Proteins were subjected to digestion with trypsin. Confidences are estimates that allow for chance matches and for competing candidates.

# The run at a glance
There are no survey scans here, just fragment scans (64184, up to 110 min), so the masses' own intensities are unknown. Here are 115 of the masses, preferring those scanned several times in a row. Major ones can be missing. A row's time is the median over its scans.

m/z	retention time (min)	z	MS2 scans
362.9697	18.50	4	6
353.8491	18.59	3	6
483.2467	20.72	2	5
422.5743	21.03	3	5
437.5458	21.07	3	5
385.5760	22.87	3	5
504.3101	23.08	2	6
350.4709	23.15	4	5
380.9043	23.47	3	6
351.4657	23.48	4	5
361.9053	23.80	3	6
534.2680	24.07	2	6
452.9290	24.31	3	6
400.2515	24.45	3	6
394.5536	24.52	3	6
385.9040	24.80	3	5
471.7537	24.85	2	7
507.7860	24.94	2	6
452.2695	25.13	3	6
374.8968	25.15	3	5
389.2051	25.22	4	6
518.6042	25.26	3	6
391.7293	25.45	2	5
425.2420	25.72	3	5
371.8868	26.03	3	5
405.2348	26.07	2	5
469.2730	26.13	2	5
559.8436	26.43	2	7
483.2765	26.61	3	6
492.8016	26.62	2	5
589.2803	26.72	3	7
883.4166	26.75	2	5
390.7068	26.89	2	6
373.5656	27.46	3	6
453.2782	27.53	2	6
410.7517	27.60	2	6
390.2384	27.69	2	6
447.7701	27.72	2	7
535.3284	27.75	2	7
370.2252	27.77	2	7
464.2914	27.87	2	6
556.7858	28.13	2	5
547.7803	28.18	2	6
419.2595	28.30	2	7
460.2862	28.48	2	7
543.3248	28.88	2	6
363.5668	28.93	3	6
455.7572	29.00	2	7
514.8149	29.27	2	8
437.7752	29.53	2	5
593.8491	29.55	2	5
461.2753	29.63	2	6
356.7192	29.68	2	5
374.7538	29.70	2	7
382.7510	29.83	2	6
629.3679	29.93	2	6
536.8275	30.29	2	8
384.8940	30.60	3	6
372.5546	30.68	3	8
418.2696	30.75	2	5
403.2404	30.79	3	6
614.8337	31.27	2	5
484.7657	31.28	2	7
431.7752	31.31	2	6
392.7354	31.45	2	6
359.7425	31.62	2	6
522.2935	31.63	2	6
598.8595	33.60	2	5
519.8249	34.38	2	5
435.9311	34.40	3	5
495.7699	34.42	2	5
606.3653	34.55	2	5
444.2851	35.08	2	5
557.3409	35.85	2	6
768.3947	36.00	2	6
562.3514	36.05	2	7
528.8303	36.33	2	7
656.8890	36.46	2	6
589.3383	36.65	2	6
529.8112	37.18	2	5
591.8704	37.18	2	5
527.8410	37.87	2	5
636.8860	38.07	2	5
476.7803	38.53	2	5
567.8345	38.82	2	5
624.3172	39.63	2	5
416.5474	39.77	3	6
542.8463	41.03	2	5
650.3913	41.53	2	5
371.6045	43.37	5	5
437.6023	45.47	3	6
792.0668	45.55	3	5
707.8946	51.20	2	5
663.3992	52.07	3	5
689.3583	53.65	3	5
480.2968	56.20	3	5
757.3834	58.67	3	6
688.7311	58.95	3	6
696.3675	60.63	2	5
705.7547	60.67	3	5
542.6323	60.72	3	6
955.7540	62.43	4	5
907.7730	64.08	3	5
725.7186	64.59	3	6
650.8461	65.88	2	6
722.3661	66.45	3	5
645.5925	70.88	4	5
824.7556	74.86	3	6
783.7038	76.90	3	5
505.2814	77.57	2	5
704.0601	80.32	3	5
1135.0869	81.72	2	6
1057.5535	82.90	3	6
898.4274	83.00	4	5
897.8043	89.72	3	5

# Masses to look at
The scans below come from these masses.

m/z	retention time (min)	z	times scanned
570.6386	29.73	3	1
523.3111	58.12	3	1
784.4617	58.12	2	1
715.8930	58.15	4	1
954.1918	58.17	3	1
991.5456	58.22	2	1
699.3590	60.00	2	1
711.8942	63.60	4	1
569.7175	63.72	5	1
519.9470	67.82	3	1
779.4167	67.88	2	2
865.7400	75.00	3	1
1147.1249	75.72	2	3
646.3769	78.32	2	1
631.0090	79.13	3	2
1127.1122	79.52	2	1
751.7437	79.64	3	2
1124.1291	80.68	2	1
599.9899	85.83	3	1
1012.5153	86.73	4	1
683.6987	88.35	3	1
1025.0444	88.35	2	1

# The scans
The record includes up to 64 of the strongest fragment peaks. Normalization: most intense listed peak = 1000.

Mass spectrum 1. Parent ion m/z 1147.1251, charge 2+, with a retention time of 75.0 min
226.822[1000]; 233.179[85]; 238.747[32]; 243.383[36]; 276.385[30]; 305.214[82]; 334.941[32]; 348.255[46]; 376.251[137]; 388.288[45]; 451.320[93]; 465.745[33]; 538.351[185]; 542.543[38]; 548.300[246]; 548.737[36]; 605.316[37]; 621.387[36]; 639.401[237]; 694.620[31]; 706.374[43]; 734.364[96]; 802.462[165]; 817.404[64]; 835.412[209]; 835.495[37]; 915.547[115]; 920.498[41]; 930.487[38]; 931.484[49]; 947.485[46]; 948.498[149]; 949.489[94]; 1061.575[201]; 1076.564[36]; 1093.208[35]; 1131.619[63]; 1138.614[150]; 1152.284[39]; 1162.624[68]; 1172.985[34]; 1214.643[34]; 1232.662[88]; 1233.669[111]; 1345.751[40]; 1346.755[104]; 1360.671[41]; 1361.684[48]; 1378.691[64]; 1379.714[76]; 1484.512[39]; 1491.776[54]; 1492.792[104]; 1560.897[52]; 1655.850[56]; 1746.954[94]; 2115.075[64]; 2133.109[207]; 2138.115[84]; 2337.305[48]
Fragment assignments: y1 +K(tmtpro) 451.320; y2 +S 538.351; y3 +T 639.401; y4 +Y 802.462; y5 +L 915.547; y7 +SE 1131.619; y8 +T 1232.662; y9 +L 1345.751; b1 +(tmtpro)-A 376.251; b3 +GN(deam) 548.300; b4 +G 605.316; b5 +E 734.364; b6 +T 835.412; b7 +I 948.498; b8 +L 1061.575; b9 +T 1162.624; b11 +SE 1378.691; b12 +L 1491.776; y3-H2O 621.387; y8-H2O 1214.643; b6-H2O 817.404; b7-H2O 930.487; b11-NH3 1361.684; a1 348.255; a7 920.498; prec-NH3^2+ 1138.614; intact tag 305.214; y8 isotope 1233.669
Interpretation: (tmtpro)-AGN(deam)GETILTSELYTSK(tmtpro)
Assignment confidence: 99%

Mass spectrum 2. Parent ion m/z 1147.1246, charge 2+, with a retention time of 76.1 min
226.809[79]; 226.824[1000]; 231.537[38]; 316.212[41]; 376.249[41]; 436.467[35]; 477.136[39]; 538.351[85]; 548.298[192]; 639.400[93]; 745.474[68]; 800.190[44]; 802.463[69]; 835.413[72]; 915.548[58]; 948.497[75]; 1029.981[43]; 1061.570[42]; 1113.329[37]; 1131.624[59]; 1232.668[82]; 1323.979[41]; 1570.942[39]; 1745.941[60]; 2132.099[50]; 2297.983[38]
The same precursor as scan 1. Recurring here: scan 1's b7, b8, y2, y3, y4, y5, y7 and y8.
Fragment assignments: y2 +SK(tmtpro) 538.351; y3 +T 639.400; y4 +Y 802.463; y5 +L 915.548; y7 +SE 1131.624; y8 +T 1232.668; y13 1745.941; b1 +(tmtpro)-A 376.249; b3 +GN(deam) 548.298; b6 +GET 835.413; b7 +I 948.497; b8 +L 1061.570
Interpretation: (tmtpro)-AGN(deam)GETILTSELYTSK(tmtpro)
Assignment confidence: 98%

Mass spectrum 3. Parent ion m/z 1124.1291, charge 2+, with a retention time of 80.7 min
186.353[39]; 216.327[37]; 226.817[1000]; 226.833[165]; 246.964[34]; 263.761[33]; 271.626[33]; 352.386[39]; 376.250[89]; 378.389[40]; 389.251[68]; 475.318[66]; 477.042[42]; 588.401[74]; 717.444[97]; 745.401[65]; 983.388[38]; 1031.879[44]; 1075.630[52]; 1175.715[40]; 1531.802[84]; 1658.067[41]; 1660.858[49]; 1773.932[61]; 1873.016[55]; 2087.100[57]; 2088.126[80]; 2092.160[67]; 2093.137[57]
Fragment assignments: y3 +TLR 389.251; b1 +(tmtpro)-A 376.250; b2 +V 475.318; b3 +L 588.401; b4 +E 717.444; b8 1075.630
Interpretation: (tmtpro)-AVLETTGVVQGEAALDTLR
Assignment confidence: 90%

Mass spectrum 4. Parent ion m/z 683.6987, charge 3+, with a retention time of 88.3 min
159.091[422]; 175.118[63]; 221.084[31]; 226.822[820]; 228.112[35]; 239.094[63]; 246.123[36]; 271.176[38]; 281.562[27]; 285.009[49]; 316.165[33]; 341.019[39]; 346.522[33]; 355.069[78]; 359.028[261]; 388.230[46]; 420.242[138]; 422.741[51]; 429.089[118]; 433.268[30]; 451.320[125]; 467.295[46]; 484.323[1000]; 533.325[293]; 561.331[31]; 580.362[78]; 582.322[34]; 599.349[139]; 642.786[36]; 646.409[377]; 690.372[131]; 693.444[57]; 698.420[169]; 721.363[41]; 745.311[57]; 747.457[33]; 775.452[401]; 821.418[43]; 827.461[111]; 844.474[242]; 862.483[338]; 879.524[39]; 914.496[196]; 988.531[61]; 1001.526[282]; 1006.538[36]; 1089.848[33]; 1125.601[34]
Fragment assignments: y1 +R 175.118; y4 +PVL 484.323; y5 +D 599.349; y6 +V 698.420; y7 +E 827.461; y8 +S 914.496; y9 +S 1001.526; b1 +(tmtpro)-D 420.242; b2 +L 533.325; b3 +L 646.409; b4 +E 775.452; b5 +S 862.483; y2-NH3 271.176; y4-NH3 467.295; y5-NH3 582.322; b5-H2O 844.474; a4 747.457; immonium W 159.091
Interpretation: (tmtpro)-DLLESWSSEVDPVLR
Assignment confidence: 99%

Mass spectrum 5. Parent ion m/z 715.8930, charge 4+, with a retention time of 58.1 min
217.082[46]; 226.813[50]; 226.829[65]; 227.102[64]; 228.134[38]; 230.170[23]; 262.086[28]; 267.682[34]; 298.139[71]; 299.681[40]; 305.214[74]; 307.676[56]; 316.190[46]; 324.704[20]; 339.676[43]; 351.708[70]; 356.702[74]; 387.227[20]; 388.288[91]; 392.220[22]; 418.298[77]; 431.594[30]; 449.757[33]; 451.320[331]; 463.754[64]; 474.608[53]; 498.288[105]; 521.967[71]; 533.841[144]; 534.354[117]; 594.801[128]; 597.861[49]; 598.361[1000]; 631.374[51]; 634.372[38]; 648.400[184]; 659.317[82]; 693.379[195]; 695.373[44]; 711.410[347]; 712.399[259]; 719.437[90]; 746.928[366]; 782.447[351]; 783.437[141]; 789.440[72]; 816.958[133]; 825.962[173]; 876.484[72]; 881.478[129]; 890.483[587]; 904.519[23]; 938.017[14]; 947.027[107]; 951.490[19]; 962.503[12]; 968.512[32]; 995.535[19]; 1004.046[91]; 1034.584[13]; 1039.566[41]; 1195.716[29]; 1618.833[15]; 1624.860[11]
Fragment assignments: y1 +K(tmtpro) 451.320; y2^2+ +M(ox) 299.681; y3 +N 712.399; y3^2+ 356.702; y4 +A 783.437; y4^2+ 392.220; y6 +NA 968.512; b1 +(tmtpro)-L 418.298; b3 +SE 634.372; b4^2+ +K(tmtpro) 533.841; b5 +E 1195.716; b7^2+ +PE 711.410; b8^2+ +A 746.928; b9^2+ +A 782.447; b10^2+ +S 825.962; b11^2+ +E 890.483; b12^2+ +L 947.027; b13^2+ +N 1004.046; b14^2+ +A 1039.566; y2-CH4SO 534.354; y2-CH4SO^2+ 267.682; y3-CH4SO 648.400; y3-NH3 695.373; y3-CH4SO^2+ 324.704; y4-CH4SO 719.437; y6-CH4SO 904.519; y6-NH3 951.490; b10-H2O^2+ 816.958; b11-H2O^2+ 881.478; b12-H2O^2+ 938.017; b13-NH3^2+ 995.535; internal SE 217.082; internal EP 227.102; internal LN 228.134; internal NM(ox) 262.086; internal PEA 298.139; intact tag 305.214
Interpretation: (tmtpro)-LSEK(tmtpro)EPEAASELNAANM(ox)K(tmtpro)
Assignment confidence: 99%

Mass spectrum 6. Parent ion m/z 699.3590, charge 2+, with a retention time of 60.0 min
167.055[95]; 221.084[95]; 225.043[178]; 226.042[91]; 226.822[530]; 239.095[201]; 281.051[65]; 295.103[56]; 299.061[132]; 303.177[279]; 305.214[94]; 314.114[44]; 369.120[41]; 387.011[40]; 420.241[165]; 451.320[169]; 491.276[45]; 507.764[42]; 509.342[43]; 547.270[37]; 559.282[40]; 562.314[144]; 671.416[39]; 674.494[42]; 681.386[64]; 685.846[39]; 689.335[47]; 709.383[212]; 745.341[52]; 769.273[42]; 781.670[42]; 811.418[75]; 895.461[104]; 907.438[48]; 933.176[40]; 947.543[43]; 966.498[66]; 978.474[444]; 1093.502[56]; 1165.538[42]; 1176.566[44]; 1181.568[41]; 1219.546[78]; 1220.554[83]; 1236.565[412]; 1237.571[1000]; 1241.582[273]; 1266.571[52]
Fragment assignments: y2 +QR 303.177; y5 +WAE 689.335; y7 +AF 907.438; y8 +A 978.474; b1 +(tmtpro)-D 420.241; b2 +A 491.276; b3 +A 562.314; b4 +F 709.383; b5 +W 895.461; b6 +A 966.498; a4 681.386; intact tag 305.214
Interpretation: (tmtpro)-DAAFWAEQR
Assignment confidence: 99%

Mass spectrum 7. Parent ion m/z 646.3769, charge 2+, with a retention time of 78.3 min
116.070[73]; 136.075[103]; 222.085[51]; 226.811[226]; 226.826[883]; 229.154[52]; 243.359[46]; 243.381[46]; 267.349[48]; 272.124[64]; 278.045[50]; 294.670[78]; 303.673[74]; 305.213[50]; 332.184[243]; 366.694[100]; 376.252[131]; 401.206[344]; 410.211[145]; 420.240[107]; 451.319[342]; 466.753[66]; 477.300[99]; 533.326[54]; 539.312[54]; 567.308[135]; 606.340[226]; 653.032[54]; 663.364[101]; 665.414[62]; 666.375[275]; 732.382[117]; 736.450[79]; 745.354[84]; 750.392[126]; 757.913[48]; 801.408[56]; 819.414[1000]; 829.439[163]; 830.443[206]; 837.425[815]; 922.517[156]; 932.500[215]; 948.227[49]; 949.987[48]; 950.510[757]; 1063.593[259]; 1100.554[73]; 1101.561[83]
Fragment assignments: y1 +P 116.070; y2 +I 229.154; b1 +(tmtpro)-A 376.252; b2 +T 477.300; b3 +Q(deam) 606.340; b4 +G 663.364; b5 +S 750.392; b6 +S 837.425; b7 +L 950.510; b8 +L 1063.593; b5-H2O 732.382; b6-H2O 819.414; b7-H2O 932.500; a7 922.517; intact tag 305.213
Interpretation: (tmtpro)-ATQ(deam)GSSLLIP
Assignment confidence: 99%

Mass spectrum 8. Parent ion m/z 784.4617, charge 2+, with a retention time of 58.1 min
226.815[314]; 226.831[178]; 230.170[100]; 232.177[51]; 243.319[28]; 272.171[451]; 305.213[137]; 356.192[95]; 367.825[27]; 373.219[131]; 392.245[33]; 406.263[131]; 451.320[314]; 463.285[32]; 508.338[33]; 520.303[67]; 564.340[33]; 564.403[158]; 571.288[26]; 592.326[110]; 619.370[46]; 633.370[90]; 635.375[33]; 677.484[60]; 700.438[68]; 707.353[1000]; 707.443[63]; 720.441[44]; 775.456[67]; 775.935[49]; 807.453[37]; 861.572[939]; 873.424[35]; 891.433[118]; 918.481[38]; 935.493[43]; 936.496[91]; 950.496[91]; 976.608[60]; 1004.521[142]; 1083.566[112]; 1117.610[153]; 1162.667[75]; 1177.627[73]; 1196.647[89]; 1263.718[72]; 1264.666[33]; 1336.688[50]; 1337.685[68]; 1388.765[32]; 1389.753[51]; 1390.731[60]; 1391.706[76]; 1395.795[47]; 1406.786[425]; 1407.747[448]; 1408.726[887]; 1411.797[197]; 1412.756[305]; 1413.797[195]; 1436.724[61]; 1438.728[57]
Fragment assignments: y1 +K(tmtpro) 451.320; y2 +L 564.403; y3 +L 677.484; y5 +PS 861.572; y6 +D 976.608; y8 +GE 1162.667; b1 +(tmtpro)-T 406.263; b2 +G 463.285; b3 +E 592.326; b4 +D 707.353; b6 +PS 891.433; b7 +L 1004.521; b8 +L 1117.610; b6-H2O 873.424; a3 564.340; prec-H2O^2+ 775.456; intact tag 305.213
Interpretation: (tmtpro)-TGEDPSLLK(tmtpro)
Assignment confidence: 99%
Probably co-isolated: (tmtpro)-SQVSTEFIPTR/2 at m/z 784.93, with y3 373.219; b2 520.303; b3 619.370; y5 633.370; b5 807.453; b6 936.496; y8 950.496; b7 1083.566; y10 1177.627; b8 1196.647

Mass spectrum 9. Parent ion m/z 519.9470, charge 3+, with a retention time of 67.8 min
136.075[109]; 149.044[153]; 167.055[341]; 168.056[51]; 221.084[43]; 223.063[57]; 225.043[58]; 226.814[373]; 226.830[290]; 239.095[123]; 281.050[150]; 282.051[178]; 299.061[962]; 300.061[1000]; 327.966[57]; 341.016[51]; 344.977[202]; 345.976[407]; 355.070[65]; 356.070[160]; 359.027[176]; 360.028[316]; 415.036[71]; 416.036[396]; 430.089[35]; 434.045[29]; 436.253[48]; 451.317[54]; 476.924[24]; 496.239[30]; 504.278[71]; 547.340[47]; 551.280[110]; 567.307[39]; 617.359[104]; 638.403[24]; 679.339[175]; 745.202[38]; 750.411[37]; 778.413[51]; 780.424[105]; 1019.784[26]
Fragment assignments: y4 504.278; y5 +I 617.359; y6 +Y 780.424; b1 +(tmtpro)-M 436.253; b2 +D 551.280; b3 +Q 679.339; b4 +V 778.413; a4 750.411; immonium Y 136.075
Interpretation: (tmtpro)-MDQVYIESIR
Assignment confidence: 85%
Runners-up: something unlisted - 15%

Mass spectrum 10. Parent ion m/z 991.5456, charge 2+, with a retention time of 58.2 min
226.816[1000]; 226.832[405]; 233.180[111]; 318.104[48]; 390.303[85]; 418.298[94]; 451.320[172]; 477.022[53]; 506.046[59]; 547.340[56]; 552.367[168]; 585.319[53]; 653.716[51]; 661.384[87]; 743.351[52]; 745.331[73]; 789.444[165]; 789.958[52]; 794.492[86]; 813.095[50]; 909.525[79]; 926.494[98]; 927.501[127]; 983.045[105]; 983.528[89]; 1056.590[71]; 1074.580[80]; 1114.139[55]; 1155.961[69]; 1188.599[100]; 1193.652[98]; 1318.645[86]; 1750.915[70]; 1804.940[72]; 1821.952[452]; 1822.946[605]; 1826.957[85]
Fragment assignments: y1 +K(tmtpro) 451.320; y2 +T 552.367; y4 +EI 794.492; y5 +D 909.525; y6 +F 1056.590; y7 +H 1193.652; b1 +(tmtpro)-L 418.298; b2 +E 547.340; b3 +N 661.384; b4 +Q 789.444; b5 +H 926.494; b7 +FD 1188.599; a1 390.303
Interpretation: (tmtpro)-LENQHFDEITK(tmtpro)
Assignment confidence: 99%

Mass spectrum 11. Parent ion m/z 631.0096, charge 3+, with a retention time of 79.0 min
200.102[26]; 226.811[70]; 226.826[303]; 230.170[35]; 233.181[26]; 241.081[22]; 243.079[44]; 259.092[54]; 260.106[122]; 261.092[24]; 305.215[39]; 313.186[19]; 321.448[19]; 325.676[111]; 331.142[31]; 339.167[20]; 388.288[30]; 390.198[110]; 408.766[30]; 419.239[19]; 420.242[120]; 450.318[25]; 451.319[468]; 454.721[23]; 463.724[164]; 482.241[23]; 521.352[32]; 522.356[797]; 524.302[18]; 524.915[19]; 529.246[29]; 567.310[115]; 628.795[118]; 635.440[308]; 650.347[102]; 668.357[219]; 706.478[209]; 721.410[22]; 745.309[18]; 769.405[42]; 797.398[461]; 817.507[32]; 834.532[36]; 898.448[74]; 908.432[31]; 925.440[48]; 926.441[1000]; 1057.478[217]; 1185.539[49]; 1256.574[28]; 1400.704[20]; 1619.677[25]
Fragment assignments: y1 +K(tmtpro) 451.319; y2 +A 522.356; y3 +L 635.440; y4 +A 706.478; y5 +Q 834.532; b1 +(tmtpro)-D 420.242; b2 +F 567.310; b3 +T 668.357; b4 +E 797.398; b5 +E 926.441; b6 +M 1057.478; b7 +Q 1185.539; b8 +A 1256.574; y5-NH3 817.507; b3-H2O 650.347; b5-H2O 908.432; a4 769.405; a5 898.448; internal QA 200.102; internal EE-H2O 241.081; internal EM-H2O 243.079; internal EE 259.092; internal MQ 260.106; internal EM 261.092; internal QAL 313.186; internal MQA 331.142; intact tag 305.215
Interpretation: (tmtpro)-DFTEEMQALAK(tmtpro)
Assignment confidence: 99%

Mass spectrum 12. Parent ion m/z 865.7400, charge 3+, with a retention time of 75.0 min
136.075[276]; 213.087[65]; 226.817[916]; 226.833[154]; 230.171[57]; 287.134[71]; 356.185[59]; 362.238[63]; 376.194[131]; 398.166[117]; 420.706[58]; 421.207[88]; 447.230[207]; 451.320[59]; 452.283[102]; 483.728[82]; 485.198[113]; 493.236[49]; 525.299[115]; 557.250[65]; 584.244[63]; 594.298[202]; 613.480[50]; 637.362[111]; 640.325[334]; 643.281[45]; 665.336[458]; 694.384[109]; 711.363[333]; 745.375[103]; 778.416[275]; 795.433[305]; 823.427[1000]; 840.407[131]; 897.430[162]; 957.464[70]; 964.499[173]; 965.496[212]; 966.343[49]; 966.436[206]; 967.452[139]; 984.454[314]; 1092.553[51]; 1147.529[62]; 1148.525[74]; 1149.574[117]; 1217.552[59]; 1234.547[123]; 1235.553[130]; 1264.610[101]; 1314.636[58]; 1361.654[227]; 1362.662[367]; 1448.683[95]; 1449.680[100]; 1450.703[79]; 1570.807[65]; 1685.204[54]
Fragment assignments: y3 +SNR 376.194; y4 +A 447.230; y5 +F 594.298; y6 +A 665.336; y7 +I 778.416; y8 +W 964.499; y9 +Q 1092.553; y10 +G 1149.574; y11 +D 1264.610; y12 +P 1361.654; y13 +S 1448.683; b1 +(tmtpro)-G 362.238; b2 +Y 525.299; b3 +D 640.325; b4 +A 711.363; b5 +E 840.407; b6 +G 897.430; b7 +S 984.454; b8 +Y 1147.529; b9 +S 1234.547; b7-H2O 966.436; internal PD 213.087; internal PDGQ 398.166; internal PDGQW 584.244; immonium Y 136.075; b8 isotope 1148.525; b9 isotope 1235.553; y12 isotope 1362.662; y13 isotope 1449.680
Interpretation: (tmtpro)-GYDAEGSYSPDGQWIAFASNR
Assignment confidence: 99%

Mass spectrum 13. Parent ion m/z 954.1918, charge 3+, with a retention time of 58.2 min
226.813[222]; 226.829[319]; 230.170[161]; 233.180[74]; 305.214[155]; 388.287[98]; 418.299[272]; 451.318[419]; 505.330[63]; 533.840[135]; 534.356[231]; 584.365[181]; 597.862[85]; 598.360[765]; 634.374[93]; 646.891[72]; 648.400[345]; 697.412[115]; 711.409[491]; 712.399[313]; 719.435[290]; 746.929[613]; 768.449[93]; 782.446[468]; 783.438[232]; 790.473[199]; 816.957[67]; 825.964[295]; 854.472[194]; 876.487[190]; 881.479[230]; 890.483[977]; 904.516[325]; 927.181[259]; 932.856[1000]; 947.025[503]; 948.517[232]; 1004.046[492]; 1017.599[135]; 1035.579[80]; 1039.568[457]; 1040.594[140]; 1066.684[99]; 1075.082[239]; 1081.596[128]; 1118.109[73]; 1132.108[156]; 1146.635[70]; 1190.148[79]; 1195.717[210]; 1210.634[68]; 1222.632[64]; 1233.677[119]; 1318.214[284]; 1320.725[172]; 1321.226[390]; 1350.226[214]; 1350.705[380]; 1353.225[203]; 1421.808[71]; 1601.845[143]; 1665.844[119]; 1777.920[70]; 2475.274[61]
Same neutral mass as scan 5, at another charge and at about the same time. Shared peaks include that scan's b10^2+, b11^2+, b12^2+, b13^2+, b14^2+, y1, y3 and y4.
Fragment assignments: y1 +K(tmtpro) 451.318; y2 +M(ox) 598.360; y3 +N 712.399; y4 +A 783.438; y5 +A 854.472; y7 +LN 1081.596; y8 +E 1210.634; y13 1665.844; b1 +(tmtpro)-L 418.299; b2 +S 505.330; b3 +E 634.374; b4 +K(tmtpro) 1066.684; b4^2+ 533.840; b5 +E 1195.717; b6^2+ +P 646.891; b7 +E 1421.808; b7^2+ 711.409; b8^2+ +A 746.929; b9^2+ +A 782.446; b10^2+ +S 825.964; b11^2+ +E 890.483; b12^2+ +L 947.025; b13^2+ +N 1004.046; b14^2+ +A 1039.568; b15^2+ +A 1075.082; b16^2+ +N 1132.108; y2-CH4SO 534.356; y3-CH4SO 648.400; y4-CH4SO 719.435; y5-CH4SO 790.473; y6-CH4SO 904.516; y7-CH4SO 1017.599; y9-CH4SO 1233.677; y10-H2O 1350.705; y13-CH4SO 1601.845; b10-H2O^2+ 816.957; b11-H2O^2+ 881.479; prec-CH4SO^3+ 932.856; prec-NH3^3+ 948.517; intact tag 305.214
Interpretation: (tmtpro)-LSEK(tmtpro)EPEAASELNAANM(ox)K(tmtpro)
Assignment confidence: 99%

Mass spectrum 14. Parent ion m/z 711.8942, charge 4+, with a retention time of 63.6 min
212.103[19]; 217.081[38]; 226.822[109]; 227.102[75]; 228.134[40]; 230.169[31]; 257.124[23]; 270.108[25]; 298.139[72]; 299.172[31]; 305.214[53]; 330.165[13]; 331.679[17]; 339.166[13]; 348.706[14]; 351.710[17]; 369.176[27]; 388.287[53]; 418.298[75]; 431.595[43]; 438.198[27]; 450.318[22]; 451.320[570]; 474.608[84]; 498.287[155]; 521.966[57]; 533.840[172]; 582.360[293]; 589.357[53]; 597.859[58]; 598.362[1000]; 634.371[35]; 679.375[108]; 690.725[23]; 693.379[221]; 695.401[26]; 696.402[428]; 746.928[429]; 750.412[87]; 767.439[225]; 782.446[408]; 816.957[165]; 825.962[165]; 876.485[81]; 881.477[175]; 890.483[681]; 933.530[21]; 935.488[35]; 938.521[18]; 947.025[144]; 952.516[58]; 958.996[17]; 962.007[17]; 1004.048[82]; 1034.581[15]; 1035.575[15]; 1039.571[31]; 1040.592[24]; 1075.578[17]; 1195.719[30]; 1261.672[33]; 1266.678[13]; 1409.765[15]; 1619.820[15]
Against scan 5, this peptide measures about 16.00 Da lighter. Recurring here: that scan's b8^2+, b9^2+, b10^2+, b11^2+, b12^2+, b13^2+, b14^2+ and y1. Moved by the same mass, divided by the ion's charge: that scan's y3 to 696.402, y3^2+ to 348.706, y4 to 767.439, y6 to 952.516.
Fragment assignments: y1 +K(tmtpro) 451.320; y2 +M 582.360; y3 +N 696.402; y3^2+ 348.706; y4 +A 767.439; y6 +NA 952.516; b1 +(tmtpro)-L 418.298; b3 +SE 634.371; b4^2+ +K(tmtpro) 533.840; b5 +E 1195.719; b5^2+ 598.362; b8^2+ +PEA 746.928; b9^2+ +A 782.446; b10^2+ +S 825.962; b11^2+ +E 890.483; b12^2+ +L 947.025; b13^2+ +N 1004.048; b14^2+ +A 1039.571; y3-NH3 679.375; y4-NH3 750.412; y6-NH3 935.488; b5-H2O^2+ 589.357; b10-H2O^2+ 816.957; b11-H2O^2+ 881.477; b12-NH3^2+ 938.521; internal SE 217.081; internal EP 227.102; internal LN 228.134; internal NAA 257.124; internal PEA 298.139; internal LNA 299.172; internal SEL 330.165; internal PEAA 369.176; intact tag 305.214
Interpretation: (tmtpro)-LSEK(tmtpro)EPEAASELNAANMK(tmtpro)
Assignment confidence: 99%

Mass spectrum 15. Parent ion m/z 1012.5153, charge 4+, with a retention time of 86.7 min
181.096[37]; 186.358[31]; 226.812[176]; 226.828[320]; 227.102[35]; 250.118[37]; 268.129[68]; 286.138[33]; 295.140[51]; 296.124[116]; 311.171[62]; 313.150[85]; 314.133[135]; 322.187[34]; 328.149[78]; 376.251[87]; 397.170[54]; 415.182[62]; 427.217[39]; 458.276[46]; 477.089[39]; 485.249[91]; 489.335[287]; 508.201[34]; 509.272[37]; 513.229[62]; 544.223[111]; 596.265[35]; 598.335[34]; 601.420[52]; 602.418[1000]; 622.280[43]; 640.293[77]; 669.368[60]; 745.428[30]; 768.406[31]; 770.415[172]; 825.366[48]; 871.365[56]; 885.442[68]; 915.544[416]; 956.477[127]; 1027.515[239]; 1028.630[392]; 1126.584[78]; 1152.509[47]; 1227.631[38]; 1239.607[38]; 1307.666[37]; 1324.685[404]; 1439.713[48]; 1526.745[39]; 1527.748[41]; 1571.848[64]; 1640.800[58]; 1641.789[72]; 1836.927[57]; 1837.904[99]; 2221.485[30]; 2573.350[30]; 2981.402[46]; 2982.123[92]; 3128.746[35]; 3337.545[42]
Fragment assignments: y2 +FR 322.187; y3 +Y 485.249; y4 +L 598.335; y5 +A 669.368; y6 +T 770.415; y7 +D 885.442; y8 +A 956.477; y9 +A 1027.515; y10 +V 1126.584; y11 +T 1227.631; y12 +P 1324.685; y13 +D 1439.713; y14 +S 1526.745; y15 +N 1640.800; y17 +PV 1836.927; b1 +(tmtpro)-A 376.251; b2 +L 489.335; b3 +I 602.418; b6 +PTD 915.544; b7 +L 1028.630; b12 1571.848; y12-NH3 1307.666; internal EP 227.102; internal PST-H2O 268.129; internal PST 286.138; internal PTN-H2O 295.140; internal PTD-H2O 296.124; internal NPV 311.171; internal PTN 313.150; internal PTD 314.133; internal PET 328.149; internal PSTE 415.182; internal IPTD 427.217; internal PTNPV 509.272; internal PVNSD 513.229; internal PSTEE 544.223; internal PETPTN 640.293; y14 isotope 1527.748
Interpretation: (tmtpro)-ALIPTDLPSTEEPETPTNPVNSDPTVAADTALYFR
Assignment confidence: 99%

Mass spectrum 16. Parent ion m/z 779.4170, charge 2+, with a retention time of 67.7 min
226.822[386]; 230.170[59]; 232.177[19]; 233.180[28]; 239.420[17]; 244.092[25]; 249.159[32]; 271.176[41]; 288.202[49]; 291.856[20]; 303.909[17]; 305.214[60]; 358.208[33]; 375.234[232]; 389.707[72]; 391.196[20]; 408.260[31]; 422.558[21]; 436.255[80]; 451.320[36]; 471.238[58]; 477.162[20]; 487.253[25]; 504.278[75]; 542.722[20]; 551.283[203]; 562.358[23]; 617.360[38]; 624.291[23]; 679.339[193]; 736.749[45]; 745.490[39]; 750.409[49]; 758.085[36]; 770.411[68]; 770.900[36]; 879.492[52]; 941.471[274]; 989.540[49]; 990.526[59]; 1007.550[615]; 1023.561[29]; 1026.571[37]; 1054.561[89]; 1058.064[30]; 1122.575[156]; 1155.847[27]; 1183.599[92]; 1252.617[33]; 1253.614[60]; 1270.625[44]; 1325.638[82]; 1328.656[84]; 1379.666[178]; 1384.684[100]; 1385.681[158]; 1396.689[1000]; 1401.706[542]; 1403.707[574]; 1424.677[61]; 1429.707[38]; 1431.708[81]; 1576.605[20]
Same neutral mass as scan 9, in a different charge state and at about the same time. Shared peaks include that scan's b1, b2, b3, y4 and y5.
Fragment assignments: y2 +IR 288.202; y3 +S 375.234; y4 +E 504.278; y5 +I 617.360; y7 +VY 879.492; y8 +Q 1007.550; y9 +D 1122.575; b1 +(tmtpro)-M 436.255; b2 +D 551.283; b3 +Q 679.339; b5 +VY 941.471; b6 +I 1054.561; b7 +E 1183.599; b8 +S 1270.625; y2-NH3 271.176; y3-NH3 358.208; y4-NH3 487.253; y8-H2O 989.540; y8-NH3 990.526; b8-H2O 1252.617; b8-NH3 1253.614; a1 408.260; prec-H2O^2+ 770.411; prec-NH3^2+ 770.900; internal QVY 391.196; intact tag 305.214
Interpretation: (tmtpro)-MDQVYIESIR
Assignment confidence: 95%

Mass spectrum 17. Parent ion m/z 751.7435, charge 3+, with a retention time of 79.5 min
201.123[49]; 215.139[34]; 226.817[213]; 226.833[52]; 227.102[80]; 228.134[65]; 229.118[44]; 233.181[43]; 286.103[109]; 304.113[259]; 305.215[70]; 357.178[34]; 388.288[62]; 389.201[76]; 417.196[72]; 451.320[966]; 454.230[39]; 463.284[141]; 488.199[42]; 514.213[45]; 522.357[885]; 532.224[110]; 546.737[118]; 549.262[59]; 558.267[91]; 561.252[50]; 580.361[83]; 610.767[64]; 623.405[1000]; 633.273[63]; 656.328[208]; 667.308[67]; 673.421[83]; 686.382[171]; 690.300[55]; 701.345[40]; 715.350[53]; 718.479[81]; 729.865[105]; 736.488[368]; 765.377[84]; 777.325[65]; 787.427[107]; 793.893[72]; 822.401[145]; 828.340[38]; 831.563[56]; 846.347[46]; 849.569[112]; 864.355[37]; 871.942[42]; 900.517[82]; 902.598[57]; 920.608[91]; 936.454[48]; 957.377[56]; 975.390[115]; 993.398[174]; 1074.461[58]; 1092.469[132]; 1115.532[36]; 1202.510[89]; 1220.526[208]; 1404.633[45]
Fragment assignments: y1 +K(tmtpro) 451.320; y2 +A 522.357; y3 +T 623.405; y4 +L 736.488; y5 +L 849.569; y6 +A 920.608; b3 +TSD 304.113; b4 +L 417.196; b5 +D 532.224; b6 +T 633.273; b7 +G 690.300; b8 +S 777.325; b9 +S 864.355; b10 +E 993.398; b11 +V 1092.469; b12 +Q 1220.526; y4-H2O 718.479; y5-H2O 831.563; y6-H2O 902.598; b3-H2O 286.103; b5-H2O 514.213; b9-H2O 846.347; b10-H2O 975.390; b11-H2O 1074.461; b12-H2O 1202.510; a4 389.201; internal DL-CO 201.123; internal LT 215.139; internal VQ 228.134; internal DL 229.118; internal EVQ 357.178; intact tag 305.215
Interpretation: TSDLDTGSSEVQIALLTAK(tmtpro)
Assignment confidence: 99%

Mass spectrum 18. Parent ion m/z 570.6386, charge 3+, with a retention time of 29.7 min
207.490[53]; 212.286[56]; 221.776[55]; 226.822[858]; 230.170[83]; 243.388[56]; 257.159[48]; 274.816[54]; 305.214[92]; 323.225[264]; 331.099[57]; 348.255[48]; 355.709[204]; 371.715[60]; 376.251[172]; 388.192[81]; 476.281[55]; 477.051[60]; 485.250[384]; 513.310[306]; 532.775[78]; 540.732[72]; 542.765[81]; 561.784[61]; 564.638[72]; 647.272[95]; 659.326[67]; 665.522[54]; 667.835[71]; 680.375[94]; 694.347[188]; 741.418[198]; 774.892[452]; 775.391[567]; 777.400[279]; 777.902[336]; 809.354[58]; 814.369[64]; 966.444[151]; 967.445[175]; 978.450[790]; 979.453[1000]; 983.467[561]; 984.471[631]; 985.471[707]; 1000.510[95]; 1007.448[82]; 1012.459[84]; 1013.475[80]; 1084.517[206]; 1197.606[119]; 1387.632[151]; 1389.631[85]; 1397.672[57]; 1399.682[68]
Fragment assignments: -
Interpretation: none found

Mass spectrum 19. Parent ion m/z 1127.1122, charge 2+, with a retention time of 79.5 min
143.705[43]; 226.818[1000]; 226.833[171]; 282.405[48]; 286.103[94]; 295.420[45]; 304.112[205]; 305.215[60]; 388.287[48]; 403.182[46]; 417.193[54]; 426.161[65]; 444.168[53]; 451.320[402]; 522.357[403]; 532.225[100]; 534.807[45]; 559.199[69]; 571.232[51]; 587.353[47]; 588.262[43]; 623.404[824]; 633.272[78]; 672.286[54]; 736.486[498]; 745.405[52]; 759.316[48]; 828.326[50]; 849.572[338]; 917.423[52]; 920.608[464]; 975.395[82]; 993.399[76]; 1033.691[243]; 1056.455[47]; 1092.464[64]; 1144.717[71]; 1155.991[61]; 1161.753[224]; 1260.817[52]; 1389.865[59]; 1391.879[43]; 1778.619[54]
The same neutral mass as scan 17, in a different charge state and at about the same time. The peaks in common include scan 17's b10, b11, y1, y2, y3, y4, y5 and y6.
Fragment assignments: y1 +K(tmtpro) 451.320; y2 +A 522.357; y3 +T 623.404; y4 +L 736.486; y5 +L 849.572; y6 +A 920.608; y7 +I 1033.691; y8 +Q 1161.753; y9 +V 1260.817; y10 +E 1389.865; b3 +TSD 304.112; b4 +L 417.193; b5 +D 532.225; b6 +T 633.272; b10 993.399; b11 +V 1092.464; y8-NH3 1144.717; b3-H2O 286.103; b7-H2O 672.286; b8-H2O 759.316; b10-H2O 975.395; internal SSEV 403.182; intact tag 305.215
Interpretation: TSDLDTGSSEVQIALLTAK(tmtpro)
Assignment confidence: 99%

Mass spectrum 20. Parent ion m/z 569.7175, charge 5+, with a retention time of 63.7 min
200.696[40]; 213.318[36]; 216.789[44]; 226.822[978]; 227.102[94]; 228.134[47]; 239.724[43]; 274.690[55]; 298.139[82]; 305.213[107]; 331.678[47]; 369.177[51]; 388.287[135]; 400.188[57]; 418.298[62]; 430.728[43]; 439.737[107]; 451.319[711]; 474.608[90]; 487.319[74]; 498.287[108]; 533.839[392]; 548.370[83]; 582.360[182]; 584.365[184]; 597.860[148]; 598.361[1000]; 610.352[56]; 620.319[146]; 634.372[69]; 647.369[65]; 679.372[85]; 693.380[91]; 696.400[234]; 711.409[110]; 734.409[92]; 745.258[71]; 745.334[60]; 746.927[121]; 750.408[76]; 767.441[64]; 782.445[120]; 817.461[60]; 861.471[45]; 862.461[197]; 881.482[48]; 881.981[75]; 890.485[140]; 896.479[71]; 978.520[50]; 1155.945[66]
Same neutral mass as scan 14, in a different charge state and at about the same time. The peaks in common include that scan's b5^2+, b8^2+, b9^2+, b11^2+, y1, y2, y3 and y4.
Fragment assignments: y1 +K(tmtpro) 451.319; y2 +M 582.360; y3 +N 696.400; y4 +A 767.441; b1 +(tmtpro)-L 418.298; b3 +SE 634.372; b4^2+ +K(tmtpro) 533.839; b5^2+ +E 598.361; b7^2+ +PE 711.409; b8^2+ +A 746.927; b9^2+ +A 782.445; b11^2+ +SE 890.485; y3-NH3 679.372; y4-NH3 750.408; b2-H2O 487.319; b11-H2O^2+ 881.482; internal EP 227.102; internal LN 228.134; internal PEA 298.139; internal PEAA 369.177; intact tag 305.213; b11-H2O^2+ isotope 881.981
Interpretation: (tmtpro)-LSEK(tmtpro)EPEAASELNAANMK(tmtpro)
Assignment confidence: 99%

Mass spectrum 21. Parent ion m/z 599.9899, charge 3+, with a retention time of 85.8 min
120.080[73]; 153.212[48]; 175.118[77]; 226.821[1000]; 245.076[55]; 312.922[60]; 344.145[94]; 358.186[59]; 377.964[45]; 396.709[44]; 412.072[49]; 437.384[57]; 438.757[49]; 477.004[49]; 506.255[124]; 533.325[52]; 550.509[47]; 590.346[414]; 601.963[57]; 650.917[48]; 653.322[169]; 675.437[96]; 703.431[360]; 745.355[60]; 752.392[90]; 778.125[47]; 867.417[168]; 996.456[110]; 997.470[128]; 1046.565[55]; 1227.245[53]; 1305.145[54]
Fragment assignments: y1 +R 175.118; y4 +TTE 506.255; y5 +F 653.322; y6 +V 752.392; y7 +D 867.417; y8 +E 996.456; b2 +(tmtpro)-DL 533.325; b3 +G 590.346; b4 +L 703.431; b7 +VED 1046.565; a4 675.437; internal ED 245.076; internal VED 344.145; immonium F 120.080
Interpretation: (tmtpro)-DLGLVEDVFTTER
Assignment confidence: 99%

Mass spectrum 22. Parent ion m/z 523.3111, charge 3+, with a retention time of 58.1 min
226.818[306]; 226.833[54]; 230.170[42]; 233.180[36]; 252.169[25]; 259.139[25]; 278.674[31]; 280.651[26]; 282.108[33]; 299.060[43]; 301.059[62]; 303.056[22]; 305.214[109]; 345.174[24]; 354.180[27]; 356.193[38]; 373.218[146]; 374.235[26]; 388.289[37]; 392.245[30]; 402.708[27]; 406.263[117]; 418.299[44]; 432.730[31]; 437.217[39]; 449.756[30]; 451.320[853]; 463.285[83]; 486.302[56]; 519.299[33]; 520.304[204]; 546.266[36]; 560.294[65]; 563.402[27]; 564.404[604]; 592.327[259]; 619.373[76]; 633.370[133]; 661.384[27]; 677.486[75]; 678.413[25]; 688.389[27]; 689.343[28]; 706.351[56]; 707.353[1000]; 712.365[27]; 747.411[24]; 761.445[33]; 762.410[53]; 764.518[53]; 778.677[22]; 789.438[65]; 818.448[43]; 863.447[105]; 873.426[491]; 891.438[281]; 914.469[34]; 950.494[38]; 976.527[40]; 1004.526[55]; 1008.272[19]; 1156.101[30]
Same neutral mass as scan 8, at another charge and at about the same time. The peaks in common include that scan's b2, b3, b4, b6, b7, y1, y2 and y3.
Fragment assignments: y1 +K(tmtpro) 451.320; y2 +L 564.404; y3 +L 677.486; y4 +S 764.518; b1 +(tmtpro)-T 406.263; b2 +G 463.285; b3 +E 592.327; b4 +D 707.353; b6 +PS 891.438; b7 +L 1004.526; b4-H2O 689.343; b6-H2O 873.426; a6 863.447; a7 976.527; intact tag 305.214
Interpretation: (tmtpro)-TGEDPSLLK(tmtpro)
Assignment confidence: 99%
Probably co-isolated: (tmtpro)-SQVSTEFIPTR/3 at m/z 523.62, with y3 373.218; y4 486.302; b2 520.304; b3 619.373; y5 633.370; y6 762.410; y8 950.494

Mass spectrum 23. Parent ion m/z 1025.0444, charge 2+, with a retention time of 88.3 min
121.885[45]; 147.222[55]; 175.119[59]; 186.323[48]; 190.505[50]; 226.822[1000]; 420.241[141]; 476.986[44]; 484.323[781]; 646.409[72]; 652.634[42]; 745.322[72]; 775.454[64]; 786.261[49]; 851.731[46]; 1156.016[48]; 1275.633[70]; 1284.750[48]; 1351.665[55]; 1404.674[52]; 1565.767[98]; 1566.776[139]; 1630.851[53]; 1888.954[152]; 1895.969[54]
Same neutral mass as scan 4, in a different charge state and at about the same time. Shared peaks include scan 4's b1, b3, b4, y1 and y4.
Fragment assignments: y1 +R 175.119; y4 +PVL 484.323; b1 +(tmtpro)-D 420.241; b3 +LL 646.409; b4 +E 775.454; b9 1351.665; b11 +VD 1565.767; b11 isotope 1566.776
Interpretation: (tmtpro)-DLLESWSSEVDPVLR
Assignment confidence: 90%

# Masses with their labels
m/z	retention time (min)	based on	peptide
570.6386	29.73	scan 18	no label
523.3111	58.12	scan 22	(tmtpro)-TGEDPSLLK(tmtpro)
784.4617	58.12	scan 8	(tmtpro)-TGEDPSLLK(tmtpro)
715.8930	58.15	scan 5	(tmtpro)-LSEK(tmtpro)EPEAASELNAANM(ox)K(tmtpro)
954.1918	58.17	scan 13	(tmtpro)-LSEK(tmtpro)EPEAASELNAANM(ox)K(tmtpro)
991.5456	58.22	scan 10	(tmtpro)-LENQHFDEITK(tmtpro)
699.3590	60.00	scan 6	(tmtpro)-DAAFWAEQR
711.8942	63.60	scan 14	(tmtpro)-LSEK(tmtpro)EPEAASELNAANMK(tmtpro)
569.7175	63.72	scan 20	(tmtpro)-LSEK(tmtpro)EPEAASELNAANMK(tmtpro)
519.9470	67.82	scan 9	(tmtpro)-MDQVYIESIR
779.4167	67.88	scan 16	(tmtpro)-MDQVYIESIR
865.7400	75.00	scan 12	(tmtpro)-GYDAEGSYSPDGQWIAFASNR
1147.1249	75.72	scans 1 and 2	(tmtpro)-AGN(deam)GETILTSELYTSK(tmtpro)
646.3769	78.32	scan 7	(tmtpro)-ATQ(deam)GSSLLIP
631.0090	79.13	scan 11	(tmtpro)-DFTEEMQALAK(tmtpro)
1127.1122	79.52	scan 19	TSDLDTGSSEVQIALLTAK(tmtpro)
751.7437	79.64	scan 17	TSDLDTGSSEVQIALLTAK(tmtpro)
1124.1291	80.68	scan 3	(tmtpro)-AVLETTGVVQGEAALDTLR
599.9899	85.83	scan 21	(tmtpro)-DLGLVEDVFTTER
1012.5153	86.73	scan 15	(tmtpro)-ALIPTDLPSTEEPETPTNPVNSDPTVAADTALYFR
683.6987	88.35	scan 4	(tmtpro)-DLLESWSSEVDPVLR
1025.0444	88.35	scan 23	(tmtpro)-DLLESWSSEVDPVLR